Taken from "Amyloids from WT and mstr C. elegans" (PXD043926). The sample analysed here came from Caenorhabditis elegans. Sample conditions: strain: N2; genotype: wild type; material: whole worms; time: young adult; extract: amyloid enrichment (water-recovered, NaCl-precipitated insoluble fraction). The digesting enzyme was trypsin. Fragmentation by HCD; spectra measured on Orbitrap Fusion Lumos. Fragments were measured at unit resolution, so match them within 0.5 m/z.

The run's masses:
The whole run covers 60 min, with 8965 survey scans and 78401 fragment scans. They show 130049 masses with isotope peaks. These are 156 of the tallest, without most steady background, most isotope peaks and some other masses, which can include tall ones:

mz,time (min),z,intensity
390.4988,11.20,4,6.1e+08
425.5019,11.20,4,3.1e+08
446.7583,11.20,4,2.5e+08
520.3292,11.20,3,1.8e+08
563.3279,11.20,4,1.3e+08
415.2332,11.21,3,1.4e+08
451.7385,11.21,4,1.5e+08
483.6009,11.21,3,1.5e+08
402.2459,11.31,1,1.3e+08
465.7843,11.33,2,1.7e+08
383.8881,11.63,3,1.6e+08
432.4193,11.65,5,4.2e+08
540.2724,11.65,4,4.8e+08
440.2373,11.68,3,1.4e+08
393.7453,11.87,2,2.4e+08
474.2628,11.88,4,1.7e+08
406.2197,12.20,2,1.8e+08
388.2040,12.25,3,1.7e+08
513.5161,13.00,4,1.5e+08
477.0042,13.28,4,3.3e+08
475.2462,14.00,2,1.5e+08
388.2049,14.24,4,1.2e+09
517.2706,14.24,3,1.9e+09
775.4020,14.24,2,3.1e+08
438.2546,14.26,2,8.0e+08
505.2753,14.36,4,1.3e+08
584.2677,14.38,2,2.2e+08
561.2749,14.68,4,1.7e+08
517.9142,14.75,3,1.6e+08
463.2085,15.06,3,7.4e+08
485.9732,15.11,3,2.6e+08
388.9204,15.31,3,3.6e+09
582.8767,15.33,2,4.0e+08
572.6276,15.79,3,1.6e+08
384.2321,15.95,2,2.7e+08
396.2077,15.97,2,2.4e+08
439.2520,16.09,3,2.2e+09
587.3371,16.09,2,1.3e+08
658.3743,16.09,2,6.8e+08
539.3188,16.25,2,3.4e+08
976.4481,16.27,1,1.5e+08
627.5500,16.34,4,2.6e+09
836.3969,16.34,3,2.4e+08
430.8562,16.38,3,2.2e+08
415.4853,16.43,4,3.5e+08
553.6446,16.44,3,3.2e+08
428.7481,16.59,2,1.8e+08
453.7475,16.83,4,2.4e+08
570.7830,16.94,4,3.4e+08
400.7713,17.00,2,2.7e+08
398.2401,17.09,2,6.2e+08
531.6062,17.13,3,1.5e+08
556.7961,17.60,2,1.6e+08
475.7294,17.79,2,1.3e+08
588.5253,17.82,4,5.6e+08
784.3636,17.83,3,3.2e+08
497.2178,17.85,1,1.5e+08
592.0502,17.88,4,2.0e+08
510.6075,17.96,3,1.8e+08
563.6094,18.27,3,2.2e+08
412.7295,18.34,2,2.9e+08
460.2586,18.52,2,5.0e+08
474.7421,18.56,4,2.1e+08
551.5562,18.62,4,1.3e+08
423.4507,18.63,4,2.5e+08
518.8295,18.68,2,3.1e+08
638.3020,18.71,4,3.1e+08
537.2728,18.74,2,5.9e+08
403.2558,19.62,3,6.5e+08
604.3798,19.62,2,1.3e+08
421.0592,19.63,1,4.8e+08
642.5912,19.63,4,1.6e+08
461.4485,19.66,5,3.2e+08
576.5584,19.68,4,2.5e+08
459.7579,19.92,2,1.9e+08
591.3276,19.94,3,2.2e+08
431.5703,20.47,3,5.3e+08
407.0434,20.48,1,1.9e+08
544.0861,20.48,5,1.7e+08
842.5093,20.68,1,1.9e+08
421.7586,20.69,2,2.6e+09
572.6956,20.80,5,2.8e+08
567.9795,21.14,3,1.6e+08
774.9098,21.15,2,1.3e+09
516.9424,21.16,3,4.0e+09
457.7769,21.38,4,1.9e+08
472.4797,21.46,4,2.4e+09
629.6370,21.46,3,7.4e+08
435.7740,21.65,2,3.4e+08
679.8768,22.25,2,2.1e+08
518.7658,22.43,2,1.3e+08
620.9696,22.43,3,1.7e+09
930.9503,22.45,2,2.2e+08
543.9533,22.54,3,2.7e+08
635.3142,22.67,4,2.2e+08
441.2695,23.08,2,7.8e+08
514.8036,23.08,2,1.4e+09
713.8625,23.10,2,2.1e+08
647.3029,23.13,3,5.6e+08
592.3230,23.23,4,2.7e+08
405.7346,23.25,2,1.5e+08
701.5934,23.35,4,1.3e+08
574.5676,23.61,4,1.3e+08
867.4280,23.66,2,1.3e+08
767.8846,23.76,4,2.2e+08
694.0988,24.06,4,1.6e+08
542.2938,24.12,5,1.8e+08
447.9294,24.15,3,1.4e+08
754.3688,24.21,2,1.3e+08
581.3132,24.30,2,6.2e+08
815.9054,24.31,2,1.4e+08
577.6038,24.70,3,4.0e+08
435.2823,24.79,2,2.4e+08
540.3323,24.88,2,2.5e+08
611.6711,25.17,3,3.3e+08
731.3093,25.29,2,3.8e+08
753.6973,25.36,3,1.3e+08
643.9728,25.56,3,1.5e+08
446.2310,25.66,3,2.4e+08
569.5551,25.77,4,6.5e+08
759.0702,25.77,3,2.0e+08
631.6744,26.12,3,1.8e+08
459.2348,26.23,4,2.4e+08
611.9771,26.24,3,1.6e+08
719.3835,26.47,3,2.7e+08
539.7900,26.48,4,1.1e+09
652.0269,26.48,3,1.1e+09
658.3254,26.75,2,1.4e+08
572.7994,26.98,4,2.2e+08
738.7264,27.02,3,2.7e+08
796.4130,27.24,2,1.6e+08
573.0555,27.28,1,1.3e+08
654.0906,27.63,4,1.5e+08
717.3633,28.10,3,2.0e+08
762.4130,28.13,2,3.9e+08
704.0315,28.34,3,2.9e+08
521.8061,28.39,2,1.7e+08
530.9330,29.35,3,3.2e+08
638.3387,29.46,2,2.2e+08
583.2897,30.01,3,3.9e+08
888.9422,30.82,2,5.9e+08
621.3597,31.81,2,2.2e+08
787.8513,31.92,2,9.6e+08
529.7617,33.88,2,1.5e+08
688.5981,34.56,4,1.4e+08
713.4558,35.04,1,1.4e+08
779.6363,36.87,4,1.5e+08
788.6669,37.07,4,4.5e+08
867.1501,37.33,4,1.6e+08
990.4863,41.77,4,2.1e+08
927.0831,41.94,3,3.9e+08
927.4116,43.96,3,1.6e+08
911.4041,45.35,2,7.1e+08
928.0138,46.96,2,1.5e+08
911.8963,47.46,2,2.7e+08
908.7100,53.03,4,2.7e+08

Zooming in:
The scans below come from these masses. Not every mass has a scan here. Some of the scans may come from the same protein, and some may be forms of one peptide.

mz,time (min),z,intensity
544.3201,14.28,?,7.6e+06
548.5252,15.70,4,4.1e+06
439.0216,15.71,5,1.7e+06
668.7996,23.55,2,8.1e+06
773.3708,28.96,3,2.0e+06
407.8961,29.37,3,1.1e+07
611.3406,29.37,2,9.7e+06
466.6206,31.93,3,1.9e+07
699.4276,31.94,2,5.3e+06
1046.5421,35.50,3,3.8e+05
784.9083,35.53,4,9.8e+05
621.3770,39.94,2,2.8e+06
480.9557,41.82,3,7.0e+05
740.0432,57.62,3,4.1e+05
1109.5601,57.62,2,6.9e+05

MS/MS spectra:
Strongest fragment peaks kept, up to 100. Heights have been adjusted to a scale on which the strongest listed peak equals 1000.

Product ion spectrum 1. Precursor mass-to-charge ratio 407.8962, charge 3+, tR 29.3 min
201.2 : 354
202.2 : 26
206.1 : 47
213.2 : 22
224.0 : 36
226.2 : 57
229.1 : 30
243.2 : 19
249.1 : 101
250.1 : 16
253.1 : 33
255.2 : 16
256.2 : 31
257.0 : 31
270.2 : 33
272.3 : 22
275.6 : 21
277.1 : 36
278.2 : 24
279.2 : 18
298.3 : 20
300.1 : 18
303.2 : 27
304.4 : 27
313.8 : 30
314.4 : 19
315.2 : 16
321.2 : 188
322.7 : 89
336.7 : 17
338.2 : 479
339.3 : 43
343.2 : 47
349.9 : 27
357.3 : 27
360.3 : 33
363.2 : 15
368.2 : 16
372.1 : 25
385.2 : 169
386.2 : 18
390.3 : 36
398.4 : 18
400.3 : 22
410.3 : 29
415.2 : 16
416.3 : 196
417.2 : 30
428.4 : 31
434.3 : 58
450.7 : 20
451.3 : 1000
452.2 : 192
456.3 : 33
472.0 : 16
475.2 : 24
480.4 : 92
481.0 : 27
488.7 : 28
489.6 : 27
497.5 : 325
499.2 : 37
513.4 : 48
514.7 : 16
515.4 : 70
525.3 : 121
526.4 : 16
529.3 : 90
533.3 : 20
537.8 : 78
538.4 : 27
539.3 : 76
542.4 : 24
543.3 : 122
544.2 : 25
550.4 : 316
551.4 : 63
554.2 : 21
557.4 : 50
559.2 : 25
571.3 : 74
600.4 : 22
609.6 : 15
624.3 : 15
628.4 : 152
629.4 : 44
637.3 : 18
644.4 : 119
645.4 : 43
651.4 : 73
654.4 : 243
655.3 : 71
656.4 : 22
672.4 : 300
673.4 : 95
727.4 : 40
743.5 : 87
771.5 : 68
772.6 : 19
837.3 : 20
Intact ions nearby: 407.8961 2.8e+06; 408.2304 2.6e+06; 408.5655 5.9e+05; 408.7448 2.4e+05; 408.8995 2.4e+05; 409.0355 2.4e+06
ID: DIRWTVLYR (firm)
Labelled peaks:
m/z 201.2: a2
m/z 229.1: b2
m/z 321.2: y2-NH3
m/z 338.2: y2
m/z 385.2: b3
m/z 386.2: b3 M+1
m/z 451.3: y3
m/z 452.2: y3 M+1
m/z 497.5: y7(2+)
m/z 550.4: y4
m/z 551.4: y4 M+1
m/z 571.3: b4
m/z 651.4: y5
m/z 654.4: b5-H2O
m/z 672.4: b5
m/z 673.4: b5 M+1
m/z 771.5: b6
m/z 772.6: b6 M+1

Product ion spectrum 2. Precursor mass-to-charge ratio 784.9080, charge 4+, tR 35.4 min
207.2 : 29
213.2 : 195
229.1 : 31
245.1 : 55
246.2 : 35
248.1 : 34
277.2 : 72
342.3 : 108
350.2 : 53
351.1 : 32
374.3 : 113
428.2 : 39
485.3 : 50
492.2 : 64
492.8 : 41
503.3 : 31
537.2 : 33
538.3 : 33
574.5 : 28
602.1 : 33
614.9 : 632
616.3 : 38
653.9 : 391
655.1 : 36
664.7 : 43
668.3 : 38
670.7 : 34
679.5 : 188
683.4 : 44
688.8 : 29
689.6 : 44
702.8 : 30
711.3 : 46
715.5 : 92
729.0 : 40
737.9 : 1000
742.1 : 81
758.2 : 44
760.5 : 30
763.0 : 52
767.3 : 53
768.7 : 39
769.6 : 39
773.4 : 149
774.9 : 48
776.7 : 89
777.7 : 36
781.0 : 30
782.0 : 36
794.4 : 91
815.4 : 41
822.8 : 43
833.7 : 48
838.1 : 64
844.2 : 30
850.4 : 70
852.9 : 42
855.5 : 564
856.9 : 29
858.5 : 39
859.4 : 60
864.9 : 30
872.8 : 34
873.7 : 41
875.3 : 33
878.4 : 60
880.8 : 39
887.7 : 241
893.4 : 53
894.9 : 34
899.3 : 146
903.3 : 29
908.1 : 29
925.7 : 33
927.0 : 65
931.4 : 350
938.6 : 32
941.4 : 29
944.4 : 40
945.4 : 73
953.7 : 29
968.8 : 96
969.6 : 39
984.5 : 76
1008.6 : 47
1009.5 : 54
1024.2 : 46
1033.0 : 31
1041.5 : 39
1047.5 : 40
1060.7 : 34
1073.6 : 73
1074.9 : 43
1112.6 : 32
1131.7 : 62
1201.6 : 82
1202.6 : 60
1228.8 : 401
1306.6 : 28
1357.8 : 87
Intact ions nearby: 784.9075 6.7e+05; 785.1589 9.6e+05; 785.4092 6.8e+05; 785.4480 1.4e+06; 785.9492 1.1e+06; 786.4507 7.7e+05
ID: SFNRYFEEQYGELPAPSLPLRSPPLTK (firm)
Labelled peaks:
m/z 207.2: a2
m/z 248.1: y2
m/z 653.9: y12(2+)
m/z 668.3: b5
m/z 737.9: y14(2+)
m/z 794.4: y15(2+)
m/z 815.4: b6
m/z 944.4: b7
m/z 968.8: y18(2+)
m/z 1073.6: b8
m/z 1201.6: b9
m/z 1202.6: b9 M+1

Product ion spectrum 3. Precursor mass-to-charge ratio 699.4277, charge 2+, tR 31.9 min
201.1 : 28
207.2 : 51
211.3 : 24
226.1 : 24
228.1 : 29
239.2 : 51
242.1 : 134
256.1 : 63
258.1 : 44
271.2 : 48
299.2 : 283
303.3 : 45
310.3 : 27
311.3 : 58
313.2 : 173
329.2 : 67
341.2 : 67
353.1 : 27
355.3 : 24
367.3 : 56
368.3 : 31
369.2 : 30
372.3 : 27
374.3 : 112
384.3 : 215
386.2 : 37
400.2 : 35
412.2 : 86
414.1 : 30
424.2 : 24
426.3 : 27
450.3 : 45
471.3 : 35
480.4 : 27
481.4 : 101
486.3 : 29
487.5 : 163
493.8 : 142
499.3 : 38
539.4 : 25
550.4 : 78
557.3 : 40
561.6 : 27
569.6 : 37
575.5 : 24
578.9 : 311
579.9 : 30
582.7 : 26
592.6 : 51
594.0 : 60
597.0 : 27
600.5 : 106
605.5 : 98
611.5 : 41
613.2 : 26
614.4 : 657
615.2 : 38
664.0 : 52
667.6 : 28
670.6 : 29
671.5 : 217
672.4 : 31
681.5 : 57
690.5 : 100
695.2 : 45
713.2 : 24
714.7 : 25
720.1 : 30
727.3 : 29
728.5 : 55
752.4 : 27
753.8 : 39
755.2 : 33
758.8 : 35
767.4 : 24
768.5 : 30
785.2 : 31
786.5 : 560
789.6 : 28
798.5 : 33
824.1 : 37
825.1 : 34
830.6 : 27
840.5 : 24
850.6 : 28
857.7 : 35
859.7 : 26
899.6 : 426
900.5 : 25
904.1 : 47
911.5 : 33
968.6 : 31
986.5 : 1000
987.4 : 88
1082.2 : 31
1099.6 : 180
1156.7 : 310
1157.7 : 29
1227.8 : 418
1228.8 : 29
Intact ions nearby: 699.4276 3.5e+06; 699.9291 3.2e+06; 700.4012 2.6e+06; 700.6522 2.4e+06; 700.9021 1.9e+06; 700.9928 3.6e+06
ID: AVAGLSLDAILAKR (firm)
Labelled peaks:
m/z 242.1: b3
m/z 271.2: a4
m/z 299.2: b4
m/z 303.3: y2
m/z 374.3: y3
m/z 384.3: a5
m/z 412.2: b5
m/z 471.3: a6
m/z 481.4: b6-H2O
m/z 487.5: y4
m/z 493.8: y9(2+)
m/z 499.3: b6
m/z 578.9: y11(2+)
m/z 600.5: y5
m/z 605.5: y12-H2O(2+)
m/z 614.4: y12(2+)
m/z 671.5: y6
m/z 672.4: y6 M+1
m/z 690.5: precursor-H2O(2+)
m/z 727.3: b8
m/z 768.5: y7-H2O
m/z 786.5: y7
m/z 798.5: b9
m/z 899.6: y8
m/z 900.5: y8 M+1
m/z 911.5: b10
m/z 968.6: y9-H2O
m/z 986.5: y9
m/z 987.4: y9 M+1
m/z 1099.6: y10
m/z 1156.7: y11
m/z 1157.7: y11 M+1
m/z 1227.8: y12
m/z 1228.8: y12 M+1

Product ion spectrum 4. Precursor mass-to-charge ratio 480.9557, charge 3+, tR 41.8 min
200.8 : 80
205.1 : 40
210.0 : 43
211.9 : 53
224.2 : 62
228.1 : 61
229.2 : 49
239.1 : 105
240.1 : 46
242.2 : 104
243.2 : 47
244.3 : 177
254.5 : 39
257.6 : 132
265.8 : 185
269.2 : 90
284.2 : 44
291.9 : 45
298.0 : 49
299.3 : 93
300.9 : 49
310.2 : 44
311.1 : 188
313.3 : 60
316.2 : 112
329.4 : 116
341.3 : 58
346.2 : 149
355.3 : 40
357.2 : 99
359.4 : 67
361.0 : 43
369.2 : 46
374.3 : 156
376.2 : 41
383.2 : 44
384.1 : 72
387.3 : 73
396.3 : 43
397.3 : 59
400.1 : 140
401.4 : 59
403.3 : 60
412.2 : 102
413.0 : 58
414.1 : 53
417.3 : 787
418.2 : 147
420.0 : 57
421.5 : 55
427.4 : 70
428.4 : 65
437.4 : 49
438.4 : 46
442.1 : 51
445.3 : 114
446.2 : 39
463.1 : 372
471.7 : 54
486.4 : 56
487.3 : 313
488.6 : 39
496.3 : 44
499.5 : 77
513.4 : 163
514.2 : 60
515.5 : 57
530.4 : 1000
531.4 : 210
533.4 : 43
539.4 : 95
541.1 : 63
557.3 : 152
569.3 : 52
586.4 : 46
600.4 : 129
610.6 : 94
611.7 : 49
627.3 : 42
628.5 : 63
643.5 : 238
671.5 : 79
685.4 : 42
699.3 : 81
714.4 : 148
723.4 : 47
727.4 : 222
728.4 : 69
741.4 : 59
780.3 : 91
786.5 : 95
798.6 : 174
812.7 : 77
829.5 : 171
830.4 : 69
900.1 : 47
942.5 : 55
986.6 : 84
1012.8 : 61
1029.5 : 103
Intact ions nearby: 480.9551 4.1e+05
Against scan 3, the neutral mass is about 43.00 Da heavier. Recurring here: scan 3's b3, b5 and b8. Moved by the same mass: scan 3's y2 to 346.2, y3 to 417.3, y4 to 530.4, y5 to 643.5, y6 to 714.4.
ID: AVAGLSLDAILAK[Carbamyl]R (good)
Labelled peaks:
m/z 224.2: b3-H2O
m/z 242.2: b3
m/z 265.8: y4(2+)
m/z 346.2: y2
m/z 412.2: b5
m/z 417.3: y3
m/z 418.2: y3 M+1
m/z 515.5: y9(2+)
m/z 530.4: y4
m/z 531.4: y4 M+1
m/z 539.4: b12-H2O(2+)
m/z 600.4: y11(2+)
m/z 643.5: y5
m/z 685.4: y13(2+)
m/z 714.4: y6
m/z 727.4: b8
m/z 728.4: b8 M+1
m/z 829.5: y7
m/z 830.4: y7 M+1
m/z 942.5: y8
m/z 1029.5: y9

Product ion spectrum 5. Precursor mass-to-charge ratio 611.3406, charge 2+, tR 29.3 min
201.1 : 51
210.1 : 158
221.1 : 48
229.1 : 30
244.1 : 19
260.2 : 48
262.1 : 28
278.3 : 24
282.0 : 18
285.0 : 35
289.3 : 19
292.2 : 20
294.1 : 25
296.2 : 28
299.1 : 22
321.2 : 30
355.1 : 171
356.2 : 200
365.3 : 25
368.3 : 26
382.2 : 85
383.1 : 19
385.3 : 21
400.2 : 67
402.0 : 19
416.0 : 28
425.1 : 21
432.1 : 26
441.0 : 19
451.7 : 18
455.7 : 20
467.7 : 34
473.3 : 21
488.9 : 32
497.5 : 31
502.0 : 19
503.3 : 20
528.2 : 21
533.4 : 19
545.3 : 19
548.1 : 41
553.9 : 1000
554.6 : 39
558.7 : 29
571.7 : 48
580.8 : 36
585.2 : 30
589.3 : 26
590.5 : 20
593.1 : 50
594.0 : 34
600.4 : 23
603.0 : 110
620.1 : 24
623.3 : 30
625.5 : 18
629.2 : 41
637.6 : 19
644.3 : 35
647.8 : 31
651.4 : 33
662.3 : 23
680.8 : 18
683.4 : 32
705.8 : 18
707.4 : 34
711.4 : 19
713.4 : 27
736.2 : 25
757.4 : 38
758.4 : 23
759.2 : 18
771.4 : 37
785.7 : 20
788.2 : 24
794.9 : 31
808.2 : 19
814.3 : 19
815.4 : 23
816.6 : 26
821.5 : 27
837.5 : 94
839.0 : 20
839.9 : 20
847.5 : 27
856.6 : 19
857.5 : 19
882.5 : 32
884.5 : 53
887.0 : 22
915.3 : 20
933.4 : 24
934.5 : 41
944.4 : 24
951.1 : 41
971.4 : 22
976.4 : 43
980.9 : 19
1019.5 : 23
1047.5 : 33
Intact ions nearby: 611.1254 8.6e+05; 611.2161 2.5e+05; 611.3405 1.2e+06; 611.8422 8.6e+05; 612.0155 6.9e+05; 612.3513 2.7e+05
Same neutral mass as scan 1, in a different charge state and at about the same time. The peaks in common include that scan's b2, b3, b6 and y5.
ID: DIRWTVLYR (firm)
Labelled peaks:
m/z 201.1: a2
m/z 229.1: b2
m/z 321.2: y2-NH3
m/z 368.3: b3-NH3
m/z 385.3: b3
m/z 553.9: y8(2+)
m/z 651.4: y5
m/z 771.4: b6
m/z 837.5: y6
m/z 884.5: b7
m/z 1047.5: b8

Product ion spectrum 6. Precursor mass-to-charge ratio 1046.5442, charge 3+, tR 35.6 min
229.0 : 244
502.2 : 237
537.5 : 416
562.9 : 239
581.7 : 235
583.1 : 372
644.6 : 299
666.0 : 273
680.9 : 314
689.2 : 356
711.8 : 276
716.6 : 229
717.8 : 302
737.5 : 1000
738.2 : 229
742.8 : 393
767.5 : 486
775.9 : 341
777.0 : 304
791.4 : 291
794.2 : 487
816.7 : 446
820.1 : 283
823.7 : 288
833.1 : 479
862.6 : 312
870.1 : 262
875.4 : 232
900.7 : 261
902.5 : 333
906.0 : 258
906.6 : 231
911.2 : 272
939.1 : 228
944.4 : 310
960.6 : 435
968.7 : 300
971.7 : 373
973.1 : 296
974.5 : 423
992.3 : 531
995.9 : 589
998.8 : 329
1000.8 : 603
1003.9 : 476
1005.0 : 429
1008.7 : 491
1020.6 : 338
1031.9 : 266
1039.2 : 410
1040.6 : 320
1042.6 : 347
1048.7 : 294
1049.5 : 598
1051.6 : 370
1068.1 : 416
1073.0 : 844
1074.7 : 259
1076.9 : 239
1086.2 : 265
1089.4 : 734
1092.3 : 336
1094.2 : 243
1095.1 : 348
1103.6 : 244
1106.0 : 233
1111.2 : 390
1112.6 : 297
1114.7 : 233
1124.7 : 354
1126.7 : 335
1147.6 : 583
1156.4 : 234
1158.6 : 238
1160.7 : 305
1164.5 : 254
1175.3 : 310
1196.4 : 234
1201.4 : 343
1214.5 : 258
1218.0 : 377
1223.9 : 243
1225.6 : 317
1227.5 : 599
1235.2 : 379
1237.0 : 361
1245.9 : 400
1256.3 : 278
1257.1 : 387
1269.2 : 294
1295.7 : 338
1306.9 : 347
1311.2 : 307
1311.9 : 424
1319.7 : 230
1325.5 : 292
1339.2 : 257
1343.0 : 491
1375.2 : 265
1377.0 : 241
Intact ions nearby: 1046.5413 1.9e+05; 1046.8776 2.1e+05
ID: SFNRYFEEQYGELPAPSLPLRSPPLTK picked at isotope +1 (speculative)
Labelled peaks:
m/z 537.5: b8(2+)
m/z 689.2: y13(2+)
m/z 737.5: y14(2+)
m/z 775.9: b12(2+)
m/z 794.2: y15(2+)
m/z 944.4: b7
m/z 968.7: y18(2+)
m/z 1008.7: y9 or b17(2+)
m/z 1040.6: precursor-H2O(3+)
m/z 1201.4: b9
m/z 1235.2: y22(2+)
m/z 1377.0: y13

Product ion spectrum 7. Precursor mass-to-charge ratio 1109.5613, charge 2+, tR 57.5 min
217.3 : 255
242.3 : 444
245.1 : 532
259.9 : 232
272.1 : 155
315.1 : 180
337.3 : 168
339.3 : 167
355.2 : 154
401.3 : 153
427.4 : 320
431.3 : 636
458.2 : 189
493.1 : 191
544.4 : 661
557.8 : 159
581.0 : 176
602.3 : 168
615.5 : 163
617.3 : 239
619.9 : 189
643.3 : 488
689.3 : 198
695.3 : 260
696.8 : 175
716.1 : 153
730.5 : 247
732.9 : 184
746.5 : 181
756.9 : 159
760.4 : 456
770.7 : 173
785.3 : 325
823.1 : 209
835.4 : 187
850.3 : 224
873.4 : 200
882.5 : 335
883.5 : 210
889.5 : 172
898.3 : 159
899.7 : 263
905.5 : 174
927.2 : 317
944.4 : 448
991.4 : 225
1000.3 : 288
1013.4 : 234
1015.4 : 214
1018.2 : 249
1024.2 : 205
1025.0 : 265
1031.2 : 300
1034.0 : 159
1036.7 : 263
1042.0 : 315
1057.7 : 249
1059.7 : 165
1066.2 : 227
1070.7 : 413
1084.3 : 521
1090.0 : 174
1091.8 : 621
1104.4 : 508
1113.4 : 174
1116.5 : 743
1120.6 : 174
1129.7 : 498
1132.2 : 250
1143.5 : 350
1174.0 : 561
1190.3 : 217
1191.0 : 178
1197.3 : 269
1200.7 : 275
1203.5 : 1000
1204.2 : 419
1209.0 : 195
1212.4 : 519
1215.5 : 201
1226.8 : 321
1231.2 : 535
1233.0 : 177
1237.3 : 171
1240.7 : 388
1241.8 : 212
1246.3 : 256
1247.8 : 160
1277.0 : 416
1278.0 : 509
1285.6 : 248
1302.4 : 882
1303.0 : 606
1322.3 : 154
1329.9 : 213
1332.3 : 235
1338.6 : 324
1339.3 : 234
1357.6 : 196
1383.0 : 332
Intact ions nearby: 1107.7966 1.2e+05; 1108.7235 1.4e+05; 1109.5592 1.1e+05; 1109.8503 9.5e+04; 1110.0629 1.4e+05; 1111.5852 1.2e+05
ID: DGSIPFWIVSGDAIASGEQLR (firm)
Labelled peaks:
m/z 259.9: b3
m/z 355.2: b4-H2O
m/z 602.3: y5
m/z 617.3: b6
m/z 689.3: y6
m/z 760.4: y7
m/z 785.3: b7-H2O
m/z 873.4: y8
m/z 944.4: y9
m/z 1015.4: b9
m/z 1116.5: y11
m/z 1203.5: y12
m/z 1285.6: y13-NH3
m/z 1302.4: y13

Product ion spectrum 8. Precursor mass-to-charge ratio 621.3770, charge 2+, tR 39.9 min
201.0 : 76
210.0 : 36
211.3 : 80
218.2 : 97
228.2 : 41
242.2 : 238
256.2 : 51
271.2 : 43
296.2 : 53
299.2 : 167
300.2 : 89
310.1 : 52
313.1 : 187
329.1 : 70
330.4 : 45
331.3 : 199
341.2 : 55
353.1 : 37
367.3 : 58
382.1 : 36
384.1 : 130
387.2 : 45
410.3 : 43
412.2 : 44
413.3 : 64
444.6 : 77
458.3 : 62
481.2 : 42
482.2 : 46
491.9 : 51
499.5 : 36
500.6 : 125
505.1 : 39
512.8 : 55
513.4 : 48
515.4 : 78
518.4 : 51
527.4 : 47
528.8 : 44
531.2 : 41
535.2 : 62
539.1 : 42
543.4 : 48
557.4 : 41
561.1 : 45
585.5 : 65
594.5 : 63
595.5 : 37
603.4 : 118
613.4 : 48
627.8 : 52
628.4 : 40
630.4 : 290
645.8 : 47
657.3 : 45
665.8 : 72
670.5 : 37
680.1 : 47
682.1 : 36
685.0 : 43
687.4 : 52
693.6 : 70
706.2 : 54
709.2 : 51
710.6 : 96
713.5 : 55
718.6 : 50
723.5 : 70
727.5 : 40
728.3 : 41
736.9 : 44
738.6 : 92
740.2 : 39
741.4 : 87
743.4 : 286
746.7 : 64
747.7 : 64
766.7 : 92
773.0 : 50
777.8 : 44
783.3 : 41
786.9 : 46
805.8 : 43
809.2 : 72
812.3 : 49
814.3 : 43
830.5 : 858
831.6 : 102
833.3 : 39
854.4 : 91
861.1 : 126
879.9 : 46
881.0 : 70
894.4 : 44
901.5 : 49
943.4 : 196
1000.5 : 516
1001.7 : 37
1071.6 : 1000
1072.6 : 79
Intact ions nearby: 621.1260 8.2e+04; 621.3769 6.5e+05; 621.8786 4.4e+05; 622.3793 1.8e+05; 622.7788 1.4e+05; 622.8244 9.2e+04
Compared with scan 3, the neutral mass is about 156.10 Da lighter. Shared peaks include scan 3's b3, b4, b5 and b8. Shifted by that mass: scan 3's y3 to 218.2 (y2 here), y4 to 331.3 (y3 here), y6 to 515.4 (y5 here), y7 to 630.4 (y6 here), y8 to 743.4 (y7 here).
ID: AVAGLSLDAILAK (firm)
Labelled peaks:
m/z 218.2: y2
m/z 242.2: b3
m/z 271.2: a4
m/z 299.2: b4
m/z 331.3: y3
m/z 412.2: b5
m/z 481.2: b6-H2O
m/z 515.4: y5
m/z 630.4: y6
m/z 727.5: b8
m/z 743.4: y7
m/z 830.5: y8
m/z 831.6: y8 M+1
m/z 1000.5: y10
m/z 1001.7: y10 M+1
m/z 1071.6: y11
m/z 1072.6: y11 M+1

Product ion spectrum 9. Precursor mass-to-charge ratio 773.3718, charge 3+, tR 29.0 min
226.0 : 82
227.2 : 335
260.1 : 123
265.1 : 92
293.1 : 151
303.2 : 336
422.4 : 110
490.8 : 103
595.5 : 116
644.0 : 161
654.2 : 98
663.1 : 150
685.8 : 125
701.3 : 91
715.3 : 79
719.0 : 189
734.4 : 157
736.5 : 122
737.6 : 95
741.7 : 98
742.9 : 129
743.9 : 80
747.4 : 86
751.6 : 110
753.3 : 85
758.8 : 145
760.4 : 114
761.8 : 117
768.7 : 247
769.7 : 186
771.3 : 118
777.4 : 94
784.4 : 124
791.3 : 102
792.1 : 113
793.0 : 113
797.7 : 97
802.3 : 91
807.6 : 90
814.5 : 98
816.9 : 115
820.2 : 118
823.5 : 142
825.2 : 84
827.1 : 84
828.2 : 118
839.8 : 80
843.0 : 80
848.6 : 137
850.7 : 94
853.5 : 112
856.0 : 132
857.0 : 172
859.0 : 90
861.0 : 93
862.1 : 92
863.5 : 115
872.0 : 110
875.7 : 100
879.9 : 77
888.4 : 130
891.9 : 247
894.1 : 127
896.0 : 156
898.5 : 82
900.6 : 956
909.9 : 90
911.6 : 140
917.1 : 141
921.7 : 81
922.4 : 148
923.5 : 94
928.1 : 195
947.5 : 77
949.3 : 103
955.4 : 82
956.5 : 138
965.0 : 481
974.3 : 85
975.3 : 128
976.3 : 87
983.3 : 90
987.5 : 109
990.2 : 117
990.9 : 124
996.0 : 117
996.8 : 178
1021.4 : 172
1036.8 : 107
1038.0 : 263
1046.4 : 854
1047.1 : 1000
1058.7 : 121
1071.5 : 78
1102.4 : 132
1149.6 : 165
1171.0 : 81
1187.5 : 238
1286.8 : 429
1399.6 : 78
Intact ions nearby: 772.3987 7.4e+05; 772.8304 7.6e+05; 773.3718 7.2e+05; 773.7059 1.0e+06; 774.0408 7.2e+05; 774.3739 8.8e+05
ID: LIYESQNAIHQVMQNMDQR (firm)
Labelled peaks:
m/z 227.2: b2
m/z 303.2: y2
m/z 644.0: y10(2+)
m/z 734.4: b6
m/z 791.3: y6
m/z 793.0: y13(2+)
m/z 857.0: y14(2+)
m/z 900.6: y15(2+)
m/z 922.4: y7
m/z 923.5: y7 M+1
m/z 965.0: y16(2+)
m/z 1021.4: y8
m/z 1046.4: y17(2+)
m/z 1149.6: y9
m/z 1399.6: y11

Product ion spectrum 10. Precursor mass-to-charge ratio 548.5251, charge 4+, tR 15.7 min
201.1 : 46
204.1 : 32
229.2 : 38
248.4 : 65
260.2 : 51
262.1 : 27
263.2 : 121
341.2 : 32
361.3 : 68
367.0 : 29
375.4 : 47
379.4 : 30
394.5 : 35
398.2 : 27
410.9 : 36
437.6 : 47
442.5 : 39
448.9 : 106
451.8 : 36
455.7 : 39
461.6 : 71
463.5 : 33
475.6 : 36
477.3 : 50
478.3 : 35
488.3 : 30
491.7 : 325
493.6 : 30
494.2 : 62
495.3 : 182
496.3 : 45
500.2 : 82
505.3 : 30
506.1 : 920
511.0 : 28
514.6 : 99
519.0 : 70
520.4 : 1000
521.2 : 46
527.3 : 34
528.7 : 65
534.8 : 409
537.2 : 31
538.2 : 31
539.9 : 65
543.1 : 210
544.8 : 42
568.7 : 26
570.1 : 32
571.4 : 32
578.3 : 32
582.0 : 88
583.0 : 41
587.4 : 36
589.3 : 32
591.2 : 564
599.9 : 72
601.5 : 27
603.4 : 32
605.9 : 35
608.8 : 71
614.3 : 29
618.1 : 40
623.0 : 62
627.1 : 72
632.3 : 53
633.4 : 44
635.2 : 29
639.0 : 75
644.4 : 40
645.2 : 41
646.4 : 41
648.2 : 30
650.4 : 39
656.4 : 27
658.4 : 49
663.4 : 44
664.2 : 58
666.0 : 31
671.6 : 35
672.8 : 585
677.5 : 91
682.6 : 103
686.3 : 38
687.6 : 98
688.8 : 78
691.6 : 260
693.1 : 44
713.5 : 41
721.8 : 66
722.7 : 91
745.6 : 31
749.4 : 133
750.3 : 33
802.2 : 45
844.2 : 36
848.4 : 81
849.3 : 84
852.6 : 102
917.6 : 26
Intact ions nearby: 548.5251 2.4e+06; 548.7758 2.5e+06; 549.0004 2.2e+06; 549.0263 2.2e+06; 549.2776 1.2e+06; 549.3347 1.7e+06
ID: MKVETC[Carbamidomethyl]VYSGYKIHPGHGK (firm)
Labelled peaks:
m/z 204.1: y2
m/z 260.2: b2
m/z 398.2: y4
m/z 448.9: y12(3+)
m/z 488.3: b4
m/z 495.3: y5
m/z 496.3: y5 M+1
m/z 506.1: b8(2+)
m/z 582.0: y11-H2O(2+)
m/z 589.3: b5
m/z 591.2: y11(2+)
m/z 632.3: y6
m/z 672.8: y12(2+)
m/z 682.6: b18(3+)
m/z 687.6: y18(3+)
m/z 749.4: b6
m/z 750.3: b6 M+1
m/z 848.4: b7
m/z 849.3: b14(2+)
m/z 852.6: y15(2+)

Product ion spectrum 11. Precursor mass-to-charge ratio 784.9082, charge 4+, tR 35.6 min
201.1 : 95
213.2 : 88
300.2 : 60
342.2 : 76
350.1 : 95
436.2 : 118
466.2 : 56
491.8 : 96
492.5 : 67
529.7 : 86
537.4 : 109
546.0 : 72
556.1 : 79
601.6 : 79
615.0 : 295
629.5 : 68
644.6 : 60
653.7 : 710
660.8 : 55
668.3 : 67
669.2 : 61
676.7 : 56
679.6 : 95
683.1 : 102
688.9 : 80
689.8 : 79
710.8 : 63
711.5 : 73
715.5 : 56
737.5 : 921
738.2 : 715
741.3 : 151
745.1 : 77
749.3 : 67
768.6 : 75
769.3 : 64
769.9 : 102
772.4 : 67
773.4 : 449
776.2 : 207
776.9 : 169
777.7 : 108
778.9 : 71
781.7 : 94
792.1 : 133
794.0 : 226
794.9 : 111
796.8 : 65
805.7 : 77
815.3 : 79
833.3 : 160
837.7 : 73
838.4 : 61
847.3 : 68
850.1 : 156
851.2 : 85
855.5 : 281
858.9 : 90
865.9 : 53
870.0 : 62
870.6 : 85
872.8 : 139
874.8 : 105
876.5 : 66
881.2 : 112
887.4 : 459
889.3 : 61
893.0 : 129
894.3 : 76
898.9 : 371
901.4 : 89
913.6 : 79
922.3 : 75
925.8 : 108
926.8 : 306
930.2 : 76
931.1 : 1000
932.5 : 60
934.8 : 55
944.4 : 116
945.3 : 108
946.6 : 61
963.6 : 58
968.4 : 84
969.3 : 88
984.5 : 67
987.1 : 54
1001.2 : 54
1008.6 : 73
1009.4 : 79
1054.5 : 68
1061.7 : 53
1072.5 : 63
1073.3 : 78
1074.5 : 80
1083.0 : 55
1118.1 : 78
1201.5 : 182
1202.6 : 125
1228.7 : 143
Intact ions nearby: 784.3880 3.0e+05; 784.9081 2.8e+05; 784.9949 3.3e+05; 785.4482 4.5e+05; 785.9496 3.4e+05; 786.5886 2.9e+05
Same precursor as scan 2 and at about the same time. Recurring here: that scan's b5, b6, b7, b9, y12(2+), y14(2+) and y15(2+).
ID: SFNRYFEEQYGELPAPSLPLRSPPLTK (firm)
Labelled peaks:
m/z 529.7: y15(3+)
m/z 537.4: b8(2+) or y5-H2O
m/z 653.7: y12(2+)
m/z 668.3: b5
m/z 683.1: b10(2+) or y19-H2O(3+)
m/z 688.9: y13(2+) or y19(3+)
m/z 737.5: y14(2+)
m/z 776.2: b12(2+)
m/z 794.0: y15(2+)
m/z 815.3: b6
m/z 858.9: y16(2+)
m/z 881.2: b14(2+)
m/z 887.4: y17(2+)
m/z 944.4: b7
m/z 968.4: y25(3+) or y18(2+)
m/z 1201.5: b9
m/z 1202.6: b9 M+1

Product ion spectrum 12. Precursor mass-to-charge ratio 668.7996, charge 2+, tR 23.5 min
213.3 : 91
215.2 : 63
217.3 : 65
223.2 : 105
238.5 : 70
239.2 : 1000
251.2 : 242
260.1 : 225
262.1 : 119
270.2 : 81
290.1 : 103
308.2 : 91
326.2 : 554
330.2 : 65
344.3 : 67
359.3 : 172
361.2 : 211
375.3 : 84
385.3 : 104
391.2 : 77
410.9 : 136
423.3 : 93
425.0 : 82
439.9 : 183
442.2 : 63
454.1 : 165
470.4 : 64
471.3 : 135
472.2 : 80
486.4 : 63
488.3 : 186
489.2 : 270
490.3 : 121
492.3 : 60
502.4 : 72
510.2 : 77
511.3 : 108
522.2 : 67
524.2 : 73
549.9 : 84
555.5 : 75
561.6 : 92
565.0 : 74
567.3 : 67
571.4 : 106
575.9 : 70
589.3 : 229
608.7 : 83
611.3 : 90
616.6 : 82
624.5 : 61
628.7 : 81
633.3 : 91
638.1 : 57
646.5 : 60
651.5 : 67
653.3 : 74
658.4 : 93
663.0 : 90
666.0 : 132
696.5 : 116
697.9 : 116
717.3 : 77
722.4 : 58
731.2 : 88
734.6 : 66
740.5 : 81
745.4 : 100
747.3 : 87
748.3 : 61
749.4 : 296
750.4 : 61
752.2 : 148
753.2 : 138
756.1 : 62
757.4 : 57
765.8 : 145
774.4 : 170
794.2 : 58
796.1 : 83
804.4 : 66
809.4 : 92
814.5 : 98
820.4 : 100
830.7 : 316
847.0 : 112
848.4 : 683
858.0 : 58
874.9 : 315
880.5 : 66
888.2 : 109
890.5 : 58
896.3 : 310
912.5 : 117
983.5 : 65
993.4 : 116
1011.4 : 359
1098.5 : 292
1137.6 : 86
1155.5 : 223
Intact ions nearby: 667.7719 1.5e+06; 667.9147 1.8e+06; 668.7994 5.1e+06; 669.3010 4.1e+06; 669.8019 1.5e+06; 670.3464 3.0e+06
Compared with scan 10, this peptide measures about 854.49 Da lighter. The peaks in common include scan 10's b2, b4, b5, b6 and b7.
ID: MKVETC[Carbamidomethyl]VYSGY (firm)
Labelled peaks:
m/z 239.2: y2
m/z 260.1: b2
m/z 326.2: y3
m/z 359.3: b3
m/z 471.3: b4-NH3 or y4-H2O
m/z 488.3: b4
m/z 489.2: y4
m/z 490.3: y4 M+1
m/z 589.3: b5
m/z 749.4: b6
m/z 750.4: b6 M+1
m/z 820.4: a7
m/z 848.4: b7
m/z 983.5: a8
m/z 993.4: b8-H2O
m/z 1011.4: b8
m/z 1098.5: b9
m/z 1155.5: b10

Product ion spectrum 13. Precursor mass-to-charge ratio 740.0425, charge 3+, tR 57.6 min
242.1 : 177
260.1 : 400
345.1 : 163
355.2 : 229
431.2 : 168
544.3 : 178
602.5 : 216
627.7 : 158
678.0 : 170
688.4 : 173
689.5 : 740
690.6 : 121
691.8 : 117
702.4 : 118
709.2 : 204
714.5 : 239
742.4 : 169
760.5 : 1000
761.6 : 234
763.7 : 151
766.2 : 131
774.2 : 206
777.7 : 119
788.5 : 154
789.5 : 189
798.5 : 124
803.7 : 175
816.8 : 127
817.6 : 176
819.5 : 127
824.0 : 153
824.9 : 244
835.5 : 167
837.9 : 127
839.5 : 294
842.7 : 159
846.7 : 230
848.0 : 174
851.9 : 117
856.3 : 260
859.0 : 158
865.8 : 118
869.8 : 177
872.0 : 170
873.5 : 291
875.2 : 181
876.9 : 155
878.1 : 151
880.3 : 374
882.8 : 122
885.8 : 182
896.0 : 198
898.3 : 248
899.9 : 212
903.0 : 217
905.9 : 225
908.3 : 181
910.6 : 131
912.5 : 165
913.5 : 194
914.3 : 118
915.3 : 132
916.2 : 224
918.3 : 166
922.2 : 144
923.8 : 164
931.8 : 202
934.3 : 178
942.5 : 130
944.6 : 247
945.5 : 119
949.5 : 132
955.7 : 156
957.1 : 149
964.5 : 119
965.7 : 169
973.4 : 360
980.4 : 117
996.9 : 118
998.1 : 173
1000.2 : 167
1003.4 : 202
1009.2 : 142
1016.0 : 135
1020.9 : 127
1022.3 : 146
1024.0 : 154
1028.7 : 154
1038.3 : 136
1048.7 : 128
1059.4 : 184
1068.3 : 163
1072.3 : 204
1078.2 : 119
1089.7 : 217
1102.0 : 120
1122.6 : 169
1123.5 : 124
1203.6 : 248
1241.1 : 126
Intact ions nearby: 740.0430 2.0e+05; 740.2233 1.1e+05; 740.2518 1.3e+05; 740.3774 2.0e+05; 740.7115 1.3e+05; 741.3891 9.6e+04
The same neutral mass as scan 7, at another charge and at about the same time. Recurring here: scan 7's b3, y6, y7, y8, y9 and y12.
ID: DGSIPFWIVSGDAIASGEQLR (firm)
Labelled peaks:
m/z 242.1: b3-H2O
m/z 260.1: b3
m/z 602.5: y5 or y12(2+)
m/z 689.5: y6
m/z 690.6: y6 M+1
m/z 760.5: y7
m/z 761.6: y7 M+1
m/z 873.5: y8
m/z 875.2: y16(2+)
m/z 923.8: y17(2+)
m/z 944.6: y9
m/z 945.5: y9 M+1
m/z 1203.6: y12

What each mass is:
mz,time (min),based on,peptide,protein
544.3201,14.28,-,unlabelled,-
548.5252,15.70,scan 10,MKVETC[Carbamidomethyl]VYSGYKIHPGHGK,rpl-24
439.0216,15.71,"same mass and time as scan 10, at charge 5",MKVETC[Carbamidomethyl]VYSGYKIHPGHGK,rpl-24
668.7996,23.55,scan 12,MKVETC[Carbamidomethyl]VYSGY,rpl-24
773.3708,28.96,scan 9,LIYESQNAIHQVMQNMDQR,ile-1
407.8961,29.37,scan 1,DIRWTVLYR,rpl-24
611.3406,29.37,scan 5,DIRWTVLYR,rpl-24
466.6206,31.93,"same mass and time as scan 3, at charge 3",AVAGLSLDAILAKR,rpl-24
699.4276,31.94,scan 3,AVAGLSLDAILAKR,rpl-24
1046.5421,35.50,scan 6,SFNRYFEEQYGELPAPSLPLRSPPLTK picked at isotope +1 (only a guess),"nduf-9, if the peptide is right"
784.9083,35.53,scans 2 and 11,SFNRYFEEQYGELPAPSLPLRSPPLTK,nduf-9
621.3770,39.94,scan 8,AVAGLSLDAILAK,rpl-24
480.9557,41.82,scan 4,AVAGLSLDAILAK[Carbamyl]R,rpl-24
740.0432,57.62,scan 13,DGSIPFWIVSGDAIASGEQLR,ile-1
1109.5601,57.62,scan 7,DGSIPFWIVSGDAIASGEQLR,ile-1

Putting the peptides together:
- Scans 1, 3, 4, 5, 8, 10 and 12: 5 peptides of Large ribosomal subunit protein eL24 (rpl-24, O01868). These scans cover residues 1-19, 48-56 and 84-97 of its 159 residues.
- Scans 7, 9 and 13: 2 peptides of ERGIC-53-like protein (ile-1, G5EDE8). These scans cover residues 43-63 and 319-337 of its 492 residues.